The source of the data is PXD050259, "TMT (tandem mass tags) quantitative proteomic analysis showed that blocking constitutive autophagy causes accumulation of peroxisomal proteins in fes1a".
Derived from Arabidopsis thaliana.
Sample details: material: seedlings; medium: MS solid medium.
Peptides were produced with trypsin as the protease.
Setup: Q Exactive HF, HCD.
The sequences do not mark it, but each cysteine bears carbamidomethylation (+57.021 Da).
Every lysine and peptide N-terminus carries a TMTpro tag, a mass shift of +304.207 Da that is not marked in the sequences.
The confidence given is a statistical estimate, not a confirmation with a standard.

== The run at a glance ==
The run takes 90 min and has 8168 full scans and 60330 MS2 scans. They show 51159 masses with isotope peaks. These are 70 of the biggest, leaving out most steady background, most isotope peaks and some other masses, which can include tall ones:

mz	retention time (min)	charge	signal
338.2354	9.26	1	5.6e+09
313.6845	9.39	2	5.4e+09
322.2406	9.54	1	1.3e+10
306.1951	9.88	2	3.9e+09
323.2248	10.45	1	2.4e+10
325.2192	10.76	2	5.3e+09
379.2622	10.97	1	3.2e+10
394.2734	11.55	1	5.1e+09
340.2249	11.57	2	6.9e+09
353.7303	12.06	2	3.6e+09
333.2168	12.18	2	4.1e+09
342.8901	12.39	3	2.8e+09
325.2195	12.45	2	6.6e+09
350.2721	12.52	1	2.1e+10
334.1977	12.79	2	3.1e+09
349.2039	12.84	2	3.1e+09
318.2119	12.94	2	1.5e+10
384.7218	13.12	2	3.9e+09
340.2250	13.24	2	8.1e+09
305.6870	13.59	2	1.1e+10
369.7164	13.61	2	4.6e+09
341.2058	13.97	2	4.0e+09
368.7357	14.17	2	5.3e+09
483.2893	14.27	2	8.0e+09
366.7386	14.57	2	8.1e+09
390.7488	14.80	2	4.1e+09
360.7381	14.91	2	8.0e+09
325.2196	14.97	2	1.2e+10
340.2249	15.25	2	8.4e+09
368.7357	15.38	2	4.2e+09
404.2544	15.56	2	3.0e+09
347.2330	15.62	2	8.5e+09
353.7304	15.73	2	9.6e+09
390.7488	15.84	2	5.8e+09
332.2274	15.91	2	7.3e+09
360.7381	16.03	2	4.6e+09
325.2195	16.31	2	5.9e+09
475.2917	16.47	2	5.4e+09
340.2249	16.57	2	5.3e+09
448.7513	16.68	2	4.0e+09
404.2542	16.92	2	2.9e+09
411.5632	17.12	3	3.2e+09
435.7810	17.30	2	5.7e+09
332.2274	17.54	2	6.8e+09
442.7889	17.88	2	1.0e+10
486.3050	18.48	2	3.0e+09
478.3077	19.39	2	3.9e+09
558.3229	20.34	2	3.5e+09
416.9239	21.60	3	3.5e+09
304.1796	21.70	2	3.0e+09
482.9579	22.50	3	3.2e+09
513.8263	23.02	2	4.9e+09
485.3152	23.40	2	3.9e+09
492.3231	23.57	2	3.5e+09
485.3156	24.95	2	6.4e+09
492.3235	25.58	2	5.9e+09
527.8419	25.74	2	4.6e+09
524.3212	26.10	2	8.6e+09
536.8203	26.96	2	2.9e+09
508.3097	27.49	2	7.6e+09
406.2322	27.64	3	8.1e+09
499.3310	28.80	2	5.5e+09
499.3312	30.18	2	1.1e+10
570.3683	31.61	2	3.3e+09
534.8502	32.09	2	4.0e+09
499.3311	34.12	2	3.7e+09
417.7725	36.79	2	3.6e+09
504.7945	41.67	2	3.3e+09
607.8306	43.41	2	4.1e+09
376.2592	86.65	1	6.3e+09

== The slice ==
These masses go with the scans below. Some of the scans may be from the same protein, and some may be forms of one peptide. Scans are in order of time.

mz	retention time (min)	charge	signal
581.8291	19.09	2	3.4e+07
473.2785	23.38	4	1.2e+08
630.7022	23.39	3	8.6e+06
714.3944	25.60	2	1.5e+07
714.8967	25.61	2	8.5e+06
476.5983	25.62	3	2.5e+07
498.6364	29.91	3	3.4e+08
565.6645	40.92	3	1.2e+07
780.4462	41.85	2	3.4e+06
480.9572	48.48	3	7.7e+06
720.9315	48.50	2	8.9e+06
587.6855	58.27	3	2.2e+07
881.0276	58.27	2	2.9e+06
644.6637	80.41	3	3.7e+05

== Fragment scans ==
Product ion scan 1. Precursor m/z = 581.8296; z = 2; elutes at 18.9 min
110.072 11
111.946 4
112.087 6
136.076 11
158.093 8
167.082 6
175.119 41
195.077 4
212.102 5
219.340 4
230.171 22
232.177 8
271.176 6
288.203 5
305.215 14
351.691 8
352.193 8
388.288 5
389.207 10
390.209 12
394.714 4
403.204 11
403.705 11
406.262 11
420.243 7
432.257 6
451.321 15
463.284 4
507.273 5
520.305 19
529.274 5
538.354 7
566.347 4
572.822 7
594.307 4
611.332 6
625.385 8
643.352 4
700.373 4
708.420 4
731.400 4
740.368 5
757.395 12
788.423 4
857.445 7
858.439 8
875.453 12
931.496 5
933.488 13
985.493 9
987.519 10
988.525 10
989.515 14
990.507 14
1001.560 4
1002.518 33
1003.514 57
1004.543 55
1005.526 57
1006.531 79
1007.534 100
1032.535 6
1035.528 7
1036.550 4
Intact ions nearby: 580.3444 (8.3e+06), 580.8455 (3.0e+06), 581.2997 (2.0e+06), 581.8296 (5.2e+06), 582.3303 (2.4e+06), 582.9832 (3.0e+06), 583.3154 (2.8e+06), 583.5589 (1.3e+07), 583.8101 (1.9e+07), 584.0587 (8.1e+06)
Peptide matches:
- TGGPNGSIR [confident]
From: L-ascorbate peroxidase 3 (APX3, Q42564)
Fragment assignments: 112.087 (imm R-NH3), 158.093 (y1-NH3), 175.119 (y1), 212.102 (internal GGP), 271.176 (y2-NH3), 288.203 (y2), 305.215 (intact tag), 406.262 (b1), 432.257 (y4), 463.284 (b2), 520.305 (b3), 529.274 (y5-NH3), 572.822 (precursor-H2O^2+), 643.352 (y6), 700.373 (y7), 731.400 (b5), 740.368 (y8-NH3), 757.395 (y8), 788.423 (b6), 857.445 (b7-H2O), 875.453 (b7)

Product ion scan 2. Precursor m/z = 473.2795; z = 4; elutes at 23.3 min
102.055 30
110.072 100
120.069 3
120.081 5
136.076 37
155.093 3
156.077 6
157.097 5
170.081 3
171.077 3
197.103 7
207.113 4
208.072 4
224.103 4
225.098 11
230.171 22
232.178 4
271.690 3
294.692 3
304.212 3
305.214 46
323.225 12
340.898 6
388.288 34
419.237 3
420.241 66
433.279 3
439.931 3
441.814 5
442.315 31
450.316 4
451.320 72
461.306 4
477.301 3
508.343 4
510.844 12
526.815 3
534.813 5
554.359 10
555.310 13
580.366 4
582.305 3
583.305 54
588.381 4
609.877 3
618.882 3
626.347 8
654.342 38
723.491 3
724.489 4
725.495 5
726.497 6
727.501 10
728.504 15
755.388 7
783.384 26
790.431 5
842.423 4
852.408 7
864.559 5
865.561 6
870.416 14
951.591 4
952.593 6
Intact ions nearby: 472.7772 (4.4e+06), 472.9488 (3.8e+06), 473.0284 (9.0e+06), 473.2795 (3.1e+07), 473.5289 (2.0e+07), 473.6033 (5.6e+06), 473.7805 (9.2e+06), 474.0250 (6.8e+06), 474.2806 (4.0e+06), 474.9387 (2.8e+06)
Peptide matches:
- DYAESHKK [confident]
From: L-ascorbate peroxidase 3 (APX3, Q42564)
Fragment assignments: 102.055 (imm E), 110.072 (imm H), 136.076 (imm Y), 197.103 (internal SH-CO), 225.098 (internal SH), 305.214 (intact tag), 340.898 (y3^3+), 420.241 (b1), 442.315 (y2^2+), 451.320 (y1), 510.844 (y3^2+), 554.359 (y4^2+), 555.310 (a2), 583.305 (b2), 609.877 (y5-H2O^2+), 618.882 (y5^2+), 626.347 (a3), 654.342 (b3), 755.388 (a4), 783.384 (b4), 842.423 (a5), 852.408 (b5-H2O), 870.416 (b5)

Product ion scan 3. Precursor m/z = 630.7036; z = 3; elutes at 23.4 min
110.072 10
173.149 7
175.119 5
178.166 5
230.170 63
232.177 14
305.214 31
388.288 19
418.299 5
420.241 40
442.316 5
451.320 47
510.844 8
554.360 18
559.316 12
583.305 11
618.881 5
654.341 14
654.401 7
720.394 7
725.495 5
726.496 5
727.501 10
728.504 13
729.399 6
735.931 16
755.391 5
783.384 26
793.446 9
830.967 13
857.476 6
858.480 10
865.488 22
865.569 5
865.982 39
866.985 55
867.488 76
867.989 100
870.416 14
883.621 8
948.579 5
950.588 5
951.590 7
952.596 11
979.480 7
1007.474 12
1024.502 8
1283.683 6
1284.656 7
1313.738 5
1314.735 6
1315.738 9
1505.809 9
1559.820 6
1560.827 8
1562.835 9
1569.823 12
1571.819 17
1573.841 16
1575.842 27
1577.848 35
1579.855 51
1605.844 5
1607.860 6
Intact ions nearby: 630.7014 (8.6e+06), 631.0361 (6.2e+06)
The same neutral mass as scan 2, in a different charge state and at about the same time. Shared peaks include that scan's b3, b4, b5, y1, y2^2+, y3^2+, y4^2+ and y5^2+.
Peptide matches:
- DYAESHKK [confident]
From: L-ascorbate peroxidase 3 (APX3, Q42564)
Fragment assignments: 110.072 (imm H), 305.214 (intact tag), 420.241 (b1), 442.316 (y2^2+), 451.320 (y1), 510.844 (y3^2+), 554.360 (y4^2+), 583.305 (b2), 618.881 (y5^2+), 654.341 (b3), 654.401 (y6^2+), 720.394 (b7^2+), 735.931 (y7^2+), 755.391 (a4), 783.384 (b4), 870.416 (b5), 883.621 (y2), 979.480 (a6), 1007.474 (b6)

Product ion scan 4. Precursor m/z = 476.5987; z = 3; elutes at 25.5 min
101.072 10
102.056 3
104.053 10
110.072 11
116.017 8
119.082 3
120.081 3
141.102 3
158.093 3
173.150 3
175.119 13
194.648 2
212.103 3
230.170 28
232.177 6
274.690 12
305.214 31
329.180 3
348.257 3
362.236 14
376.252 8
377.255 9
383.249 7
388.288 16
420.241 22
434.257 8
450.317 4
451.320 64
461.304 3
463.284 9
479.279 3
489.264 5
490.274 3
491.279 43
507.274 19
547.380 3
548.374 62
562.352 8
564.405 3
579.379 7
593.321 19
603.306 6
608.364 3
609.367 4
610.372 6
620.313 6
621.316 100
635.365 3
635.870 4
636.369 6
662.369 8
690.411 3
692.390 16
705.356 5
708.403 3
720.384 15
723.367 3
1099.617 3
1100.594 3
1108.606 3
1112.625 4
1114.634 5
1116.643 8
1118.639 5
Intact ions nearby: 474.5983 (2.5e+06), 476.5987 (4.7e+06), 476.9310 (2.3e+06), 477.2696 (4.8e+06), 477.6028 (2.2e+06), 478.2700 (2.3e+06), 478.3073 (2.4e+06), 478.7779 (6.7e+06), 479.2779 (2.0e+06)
Peptide matches:
- DSNVCPK [confident]
From: L-ascorbate peroxidase 3 (APX3, Q42564)
Fragment assignments: 274.690 (y2^2+), 305.214 (intact tag), 420.241 (b1), 451.320 (y1), 479.279 (a2), 489.264 (b2-H2O), 507.274 (b2), 548.374 (y2), 593.321 (a3), 603.306 (b3-H2O), 621.316 (b3), 692.390 (a4), 708.403 (y3), 720.384 (b4)

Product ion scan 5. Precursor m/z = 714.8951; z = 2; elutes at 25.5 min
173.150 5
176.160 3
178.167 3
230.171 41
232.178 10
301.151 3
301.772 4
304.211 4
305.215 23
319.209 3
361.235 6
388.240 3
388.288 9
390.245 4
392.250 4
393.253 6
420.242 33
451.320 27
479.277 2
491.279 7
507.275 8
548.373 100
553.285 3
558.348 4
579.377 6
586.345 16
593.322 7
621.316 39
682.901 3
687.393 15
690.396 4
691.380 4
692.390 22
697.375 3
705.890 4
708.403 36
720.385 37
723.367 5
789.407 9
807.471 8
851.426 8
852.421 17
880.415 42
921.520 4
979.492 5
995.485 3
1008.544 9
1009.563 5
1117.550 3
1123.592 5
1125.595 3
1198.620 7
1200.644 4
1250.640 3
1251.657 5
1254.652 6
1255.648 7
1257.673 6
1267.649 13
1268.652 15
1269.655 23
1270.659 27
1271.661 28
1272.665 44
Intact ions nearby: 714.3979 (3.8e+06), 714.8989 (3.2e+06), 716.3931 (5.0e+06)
Peptide matches:
- DSNVCPK isolated at M+1 [confident]
From: L-ascorbate peroxidase 3 (APX3, Q42564)
Fragment assignments: 301.151 (internal SNV), 305.215 (intact tag), 392.250 (a1), 420.242 (b1), 451.320 (y1), 479.277 (a2), 507.275 (b2), 548.373 (y2), 593.322 (a3), 621.316 (b3), 690.396 (y3-H2O), 691.380 (y3-NH3), 692.390 (a4), 708.403 (y3), 720.385 (b4), 807.471 (y4), 852.421 (a5), 880.415 (b5), 921.520 (y5), 1008.544 (y6)

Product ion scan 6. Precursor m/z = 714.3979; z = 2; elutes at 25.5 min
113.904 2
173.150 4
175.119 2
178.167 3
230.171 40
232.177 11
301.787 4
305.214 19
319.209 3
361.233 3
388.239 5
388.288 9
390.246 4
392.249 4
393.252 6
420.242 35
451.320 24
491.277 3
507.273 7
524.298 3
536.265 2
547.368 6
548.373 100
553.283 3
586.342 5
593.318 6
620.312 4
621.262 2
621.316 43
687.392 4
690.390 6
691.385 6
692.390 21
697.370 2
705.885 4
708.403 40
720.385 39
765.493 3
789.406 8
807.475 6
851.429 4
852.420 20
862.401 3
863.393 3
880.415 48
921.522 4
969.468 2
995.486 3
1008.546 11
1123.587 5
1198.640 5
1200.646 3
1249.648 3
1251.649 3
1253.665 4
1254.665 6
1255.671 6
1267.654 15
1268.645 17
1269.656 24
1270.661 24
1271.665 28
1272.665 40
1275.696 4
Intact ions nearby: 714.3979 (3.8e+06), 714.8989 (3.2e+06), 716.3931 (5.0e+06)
Same neutral mass as scan 4, at another charge and at about the same time. Recurring here: that scan's b1, b2, b3, b4, y1, y2 and y3.
Peptide matches:
- DSNVCPK [confident]
From: L-ascorbate peroxidase 3 (APX3, Q42564)
Fragment assignments: 305.214 (intact tag), 392.249 (a1), 420.242 (b1), 451.320 (y1), 507.273 (b2), 548.373 (y2), 593.318 (a3), 621.316 (b3), 690.390 (y3-H2O), 692.390 (a4), 705.885 (precursor-NH3^2+), 708.403 (y3), 720.385 (b4), 807.475 (y4), 852.420 (a5), 862.401 (b5-H2O), 863.393 (b5-NH3), 880.415 (b5), 921.522 (y5), 1008.546 (y6)

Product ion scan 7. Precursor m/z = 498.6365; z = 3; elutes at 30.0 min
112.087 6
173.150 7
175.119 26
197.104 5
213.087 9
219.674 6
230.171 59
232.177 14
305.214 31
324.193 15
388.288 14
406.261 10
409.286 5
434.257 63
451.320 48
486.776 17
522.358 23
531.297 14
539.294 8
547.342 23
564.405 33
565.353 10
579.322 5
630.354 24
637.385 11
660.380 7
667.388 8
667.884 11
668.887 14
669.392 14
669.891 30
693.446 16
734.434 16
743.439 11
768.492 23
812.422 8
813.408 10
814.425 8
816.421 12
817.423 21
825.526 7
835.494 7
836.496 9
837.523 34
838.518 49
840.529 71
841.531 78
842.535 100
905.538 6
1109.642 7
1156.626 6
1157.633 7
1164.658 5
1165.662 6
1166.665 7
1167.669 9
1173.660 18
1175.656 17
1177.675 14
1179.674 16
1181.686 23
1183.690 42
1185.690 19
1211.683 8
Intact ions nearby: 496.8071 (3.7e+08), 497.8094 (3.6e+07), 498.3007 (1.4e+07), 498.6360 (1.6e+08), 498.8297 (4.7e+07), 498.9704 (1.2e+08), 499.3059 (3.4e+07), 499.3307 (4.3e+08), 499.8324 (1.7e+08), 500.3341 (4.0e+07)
Peptide matches:
- EGRLPDAK [confident]
From: L-ascorbate peroxidase 3 (APX3, Q42564)
Fragment assignments: 112.087 (imm R-NH3), 305.214 (intact tag), 324.193 (b3^2+), 406.261 (a1), 434.257 (b1), 451.320 (y1), 486.776 (b6^2+), 522.358 (y2), 630.354 (b3-NH3), 637.385 (y3), 734.434 (y4), 743.439 (b4-NH3)

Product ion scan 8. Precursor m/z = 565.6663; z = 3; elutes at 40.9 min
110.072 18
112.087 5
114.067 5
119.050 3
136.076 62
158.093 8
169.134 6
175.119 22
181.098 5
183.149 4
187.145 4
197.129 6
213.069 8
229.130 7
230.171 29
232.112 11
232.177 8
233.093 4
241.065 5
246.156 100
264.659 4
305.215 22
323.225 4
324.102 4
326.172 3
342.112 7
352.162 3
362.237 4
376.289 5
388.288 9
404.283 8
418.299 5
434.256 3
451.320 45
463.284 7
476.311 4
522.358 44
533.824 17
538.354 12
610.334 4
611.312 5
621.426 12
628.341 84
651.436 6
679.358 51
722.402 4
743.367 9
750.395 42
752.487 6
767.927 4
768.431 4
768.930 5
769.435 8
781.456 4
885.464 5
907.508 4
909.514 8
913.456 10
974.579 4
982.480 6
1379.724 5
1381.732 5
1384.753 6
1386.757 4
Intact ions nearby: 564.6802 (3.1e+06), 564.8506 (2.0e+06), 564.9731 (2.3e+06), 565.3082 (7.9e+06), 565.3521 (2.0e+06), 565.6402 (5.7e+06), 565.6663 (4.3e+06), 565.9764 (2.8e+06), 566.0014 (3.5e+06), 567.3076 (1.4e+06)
Peptide matches:
- VKDDPLGDAR isolated at M+1 [confident]
From: hypothetical protein (AT9943_LOCUS10349, A0A7G2EIS1)
Fragment assignments: 112.087 (imm R-NH3), 158.093 (y1-NH3), 175.119 (y1), 181.098 (y3^2+), 229.130 (y2-NH3), 246.156 (y2), 305.215 (intact tag), 326.172 (internal DPL), 376.289 (a1), 404.283 (b1), 476.311 (b3^2+), 533.824 (b4^2+), 610.334 (y6-H2O), 611.312 (y6-NH3), 628.341 (y6), 743.367 (y7)

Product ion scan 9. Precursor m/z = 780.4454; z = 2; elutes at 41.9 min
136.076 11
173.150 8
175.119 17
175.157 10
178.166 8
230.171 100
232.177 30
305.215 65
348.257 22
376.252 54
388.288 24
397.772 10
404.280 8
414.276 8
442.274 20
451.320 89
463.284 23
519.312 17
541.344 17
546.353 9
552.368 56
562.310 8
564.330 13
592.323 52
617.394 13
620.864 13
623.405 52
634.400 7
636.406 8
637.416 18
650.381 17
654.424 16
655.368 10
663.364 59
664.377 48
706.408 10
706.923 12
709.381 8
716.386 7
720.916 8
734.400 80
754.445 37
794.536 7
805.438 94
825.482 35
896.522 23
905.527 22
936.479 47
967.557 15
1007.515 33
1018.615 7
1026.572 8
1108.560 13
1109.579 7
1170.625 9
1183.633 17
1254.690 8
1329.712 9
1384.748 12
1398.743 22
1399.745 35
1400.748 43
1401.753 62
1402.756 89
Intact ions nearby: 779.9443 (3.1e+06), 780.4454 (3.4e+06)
Peptide matches:
- ASEAAAMATK isolated at M+1 [confident]
From: hypothetical protein (AT9943_LOCUS10349, A0A7G2EIS1)
Fragment assignments: 305.215 (intact tag), 348.257 (a1), 376.252 (b1), 451.320 (y1), 463.284 (b2), 552.368 (y2), 564.330 (a3), 592.323 (b3), 623.405 (y3), 663.364 (b4), 706.408 (a5), 716.386 (b5-H2O), 734.400 (b5), 754.445 (y4), 805.438 (b6), 825.482 (y5), 896.522 (y6), 936.479 (b7), 967.557 (y7), 1007.515 (b8), 1108.560 (b9), 1183.633 (y9)

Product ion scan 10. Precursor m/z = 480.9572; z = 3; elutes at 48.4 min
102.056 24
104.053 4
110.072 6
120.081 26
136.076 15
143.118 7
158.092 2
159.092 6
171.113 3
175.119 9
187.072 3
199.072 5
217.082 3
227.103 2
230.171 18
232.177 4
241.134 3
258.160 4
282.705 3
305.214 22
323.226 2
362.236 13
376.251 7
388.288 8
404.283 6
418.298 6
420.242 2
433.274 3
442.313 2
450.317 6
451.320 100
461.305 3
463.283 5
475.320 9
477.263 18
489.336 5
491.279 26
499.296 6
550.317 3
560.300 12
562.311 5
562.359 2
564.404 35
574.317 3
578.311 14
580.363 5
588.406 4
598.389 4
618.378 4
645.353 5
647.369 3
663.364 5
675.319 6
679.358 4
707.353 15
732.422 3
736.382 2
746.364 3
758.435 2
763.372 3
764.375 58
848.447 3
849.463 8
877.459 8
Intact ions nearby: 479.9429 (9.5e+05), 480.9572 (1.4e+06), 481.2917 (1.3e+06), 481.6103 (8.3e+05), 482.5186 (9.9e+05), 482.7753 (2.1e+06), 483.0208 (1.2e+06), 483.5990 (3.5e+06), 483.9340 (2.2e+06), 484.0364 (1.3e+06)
Peptide matches:
- GESEGLLK [confident]
From: L-ascorbate peroxidase 3 (APX3, Q42564)
Fragment assignments: 102.056 (imm E), 143.118 (internal GL-CO), 171.113 (internal GL), 187.072 (internal EG), 199.072 (internal ES-H2O), 217.082 (internal ES), 282.705 (y2^2+), 305.214 (intact tag), 362.236 (b1), 451.320 (y1), 463.283 (a2), 491.279 (b2), 550.317 (a3), 560.300 (b3-H2O), 564.404 (y2), 578.311 (b3), 679.358 (a4), 707.353 (b4), 736.382 (a5), 746.364 (b5-H2O), 764.375 (b5), 849.463 (a6), 877.459 (b6)

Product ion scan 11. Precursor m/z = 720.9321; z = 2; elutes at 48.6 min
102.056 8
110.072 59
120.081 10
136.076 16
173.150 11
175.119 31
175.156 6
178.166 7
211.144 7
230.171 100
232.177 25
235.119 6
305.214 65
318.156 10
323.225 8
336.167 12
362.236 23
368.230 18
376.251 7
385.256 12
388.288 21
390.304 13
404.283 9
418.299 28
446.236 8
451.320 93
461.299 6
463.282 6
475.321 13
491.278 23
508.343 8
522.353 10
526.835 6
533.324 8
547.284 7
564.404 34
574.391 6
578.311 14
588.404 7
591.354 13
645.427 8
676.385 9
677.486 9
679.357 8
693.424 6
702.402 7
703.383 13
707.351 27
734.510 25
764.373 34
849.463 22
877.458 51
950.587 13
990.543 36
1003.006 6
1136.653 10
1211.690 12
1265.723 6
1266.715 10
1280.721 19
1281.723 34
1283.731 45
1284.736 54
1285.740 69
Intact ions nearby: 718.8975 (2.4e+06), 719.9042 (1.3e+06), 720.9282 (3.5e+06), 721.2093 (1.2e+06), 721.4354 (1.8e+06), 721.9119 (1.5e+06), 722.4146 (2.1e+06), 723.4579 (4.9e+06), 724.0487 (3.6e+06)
Same neutral mass as scan 10, in a different charge state and at about the same time. Shared peaks include scan 10's b1, b2, b3, b4, b5, b6, y1 and y2.
Peptide matches:
- GESEGLLK [confident]
From: L-ascorbate peroxidase 3 (APX3, Q42564)
Fragment assignments: 102.056 (imm E), 305.214 (intact tag), 362.236 (b1), 451.320 (y1), 463.282 (a2), 491.278 (b2), 564.404 (y2), 578.311 (b3), 677.486 (y3), 679.357 (a4), 707.351 (b4), 734.510 (y4), 764.373 (b5), 849.463 (a6), 877.458 (b6), 950.587 (y6), 990.543 (b7)

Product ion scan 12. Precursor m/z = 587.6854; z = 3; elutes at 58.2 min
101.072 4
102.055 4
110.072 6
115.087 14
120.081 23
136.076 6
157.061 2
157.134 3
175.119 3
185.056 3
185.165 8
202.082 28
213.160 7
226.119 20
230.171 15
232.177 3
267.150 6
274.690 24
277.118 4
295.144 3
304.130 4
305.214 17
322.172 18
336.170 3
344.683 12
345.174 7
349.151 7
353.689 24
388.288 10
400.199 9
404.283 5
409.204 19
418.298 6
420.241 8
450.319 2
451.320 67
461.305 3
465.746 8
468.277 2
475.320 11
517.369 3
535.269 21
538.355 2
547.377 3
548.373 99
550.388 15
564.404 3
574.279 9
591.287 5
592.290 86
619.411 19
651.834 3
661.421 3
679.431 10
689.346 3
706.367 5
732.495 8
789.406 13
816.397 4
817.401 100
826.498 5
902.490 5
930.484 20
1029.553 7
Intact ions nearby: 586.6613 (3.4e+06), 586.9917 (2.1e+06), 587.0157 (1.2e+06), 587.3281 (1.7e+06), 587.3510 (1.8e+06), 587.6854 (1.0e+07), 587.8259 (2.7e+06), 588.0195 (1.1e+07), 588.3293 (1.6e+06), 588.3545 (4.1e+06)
Peptide matches:
- DDGPQIVIAPK [confident]
From: hypothetical protein (AT9943_LOCUS10349, A0A7G2EIS1)
Fragment assignments: 101.072 (imm Q), 185.165 (internal IV-CO), 213.160 (internal IV), 226.119 (internal PQ), 274.690 (y2^2+), 305.214 (intact tag), 420.241 (b1), 451.320 (y1), 535.269 (b2), 548.373 (y2), 574.279 (b3-H2O), 592.290 (b3), 619.411 (y3), 689.346 (b4), 732.495 (y4), 789.406 (a5), 817.401 (b5), 902.490 (a6), 930.484 (b6), 1029.553 (b7)

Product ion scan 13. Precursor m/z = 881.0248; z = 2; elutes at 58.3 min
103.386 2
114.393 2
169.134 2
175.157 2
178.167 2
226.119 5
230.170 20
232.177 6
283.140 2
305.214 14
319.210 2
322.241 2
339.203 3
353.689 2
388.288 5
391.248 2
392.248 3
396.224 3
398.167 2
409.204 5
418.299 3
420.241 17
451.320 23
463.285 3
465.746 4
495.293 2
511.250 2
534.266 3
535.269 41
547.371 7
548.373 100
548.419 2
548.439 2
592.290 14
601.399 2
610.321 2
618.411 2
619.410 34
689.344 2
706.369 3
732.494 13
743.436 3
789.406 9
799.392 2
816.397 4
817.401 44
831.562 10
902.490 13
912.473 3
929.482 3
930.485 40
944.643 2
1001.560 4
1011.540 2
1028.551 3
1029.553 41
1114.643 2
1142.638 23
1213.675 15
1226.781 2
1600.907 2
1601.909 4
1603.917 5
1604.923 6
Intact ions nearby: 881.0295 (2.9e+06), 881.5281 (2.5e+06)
The same neutral mass as scan 12, at another charge and at about the same time. The peaks in common include scan 12's b4, b5, b6, b7, y1, y2, y3 and y4.
Peptide matches:
- DDGPQIVIAPK [confident]
From: hypothetical protein (AT9943_LOCUS10349, A0A7G2EIS1)
Fragment assignments: 226.119 (internal PQ), 283.140 (internal GPQ), 305.214 (intact tag), 339.203 (internal PQI), 392.248 (a1), 396.224 (internal GPQI), 398.167 (internal DGPQ), 420.241 (b1), 451.320 (y1), 535.269 (b2), 548.373 (y2), 592.290 (b3), 601.399 (y3-H2O), 619.410 (y3), 689.344 (b4), 732.494 (y4), 789.406 (a5), 799.392 (b5-H2O), 817.401 (b5), 831.562 (y5), 902.490 (a6), 912.473 (b6-H2O), 930.485 (b6), 944.643 (y6), 1001.560 (a7), 1011.540 (b7-H2O), 1029.553 (b7), 1114.643 (a8), 1142.638 (b8), 1213.675 (b9), 1226.781 (y9)

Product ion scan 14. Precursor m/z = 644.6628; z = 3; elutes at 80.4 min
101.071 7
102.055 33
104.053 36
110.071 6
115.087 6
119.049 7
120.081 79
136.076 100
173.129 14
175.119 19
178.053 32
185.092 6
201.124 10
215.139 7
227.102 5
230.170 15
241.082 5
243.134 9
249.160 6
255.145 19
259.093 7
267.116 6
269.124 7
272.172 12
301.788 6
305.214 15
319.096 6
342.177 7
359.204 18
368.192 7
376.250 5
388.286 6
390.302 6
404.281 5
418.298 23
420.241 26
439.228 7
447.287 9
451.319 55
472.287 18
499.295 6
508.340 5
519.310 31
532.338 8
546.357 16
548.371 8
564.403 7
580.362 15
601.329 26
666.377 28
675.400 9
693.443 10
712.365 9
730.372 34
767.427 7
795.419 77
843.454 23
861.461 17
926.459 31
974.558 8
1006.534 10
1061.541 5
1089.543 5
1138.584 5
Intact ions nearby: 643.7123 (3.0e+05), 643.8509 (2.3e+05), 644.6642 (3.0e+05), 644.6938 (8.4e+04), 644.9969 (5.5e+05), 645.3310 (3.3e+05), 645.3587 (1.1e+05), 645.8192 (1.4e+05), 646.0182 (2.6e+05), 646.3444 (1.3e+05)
Peptide matches:
- DVFEMYLEEISPR [confident]
From: hypothetical protein (AT9943_LOCUS10349, A0A7G2EIS1)
Fragment assignments: 102.055 (imm E), 104.053 (imm M), 120.081 (imm F), 136.076 (imm Y), 173.129 (internal IS-CO), 175.119 (y1), 185.092 (internal SP), 201.124 (internal IS), 215.139 (internal LE-CO), 241.082 (internal EE-H2O), 243.134 (internal LE), 255.145 (y2-NH3), 259.093 (internal EE), 272.172 (y2), 305.214 (intact tag), 342.177 (y3-NH3), 359.204 (y3), 420.241 (b1), 472.287 (y4), 519.310 (b2), 601.329 (y5), 666.377 (b3), 712.365 (y6-H2O), 730.372 (y6), 767.427 (a4), 795.419 (b4), 843.454 (y7), 926.459 (b5)

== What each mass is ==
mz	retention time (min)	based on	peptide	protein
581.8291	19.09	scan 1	TGGPNGSIR	APX3
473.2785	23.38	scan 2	DYAESHKK	APX3
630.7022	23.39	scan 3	DYAESHKK	APX3
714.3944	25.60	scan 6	DSNVCPK	APX3
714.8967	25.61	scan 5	DSNVCPK isolated at M+1	APX3
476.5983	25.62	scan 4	DSNVCPK	APX3
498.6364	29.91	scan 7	EGRLPDAK	APX3
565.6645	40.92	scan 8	VKDDPLGDAR isolated at M+1	hypothetical protein (A0A7G2EIS1)
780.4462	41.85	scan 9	ASEAAAMATK isolated at M+1	hypothetical protein (A0A7G2EIS1)
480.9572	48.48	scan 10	GESEGLLK	APX3
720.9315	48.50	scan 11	GESEGLLK	APX3
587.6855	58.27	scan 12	DDGPQIVIAPK	hypothetical protein (A0A7G2EIS1)
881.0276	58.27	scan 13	DDGPQIVIAPK	hypothetical protein (A0A7G2EIS1)
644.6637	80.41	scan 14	DVFEMYLEEISPR	hypothetical protein (A0A7G2EIS1)

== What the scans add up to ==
- Scans 1, 2, 3, 4, 5, 6, 7, 10 and 11: 5 peptides of L-ascorbate peroxidase 3 (APX3, Q42564). These scans cover residues 51-59, 119-133, 194-201 and 231-238 of its 287 residues.
- Scans 8, 9, 12, 13 and 14: 4 peptides of hypothetical protein (AT9943_LOCUS10349, A0A7G2EIS1). These scans cover residues 80-92, 176-186, 212-221 and 243-252 of its 265 residues.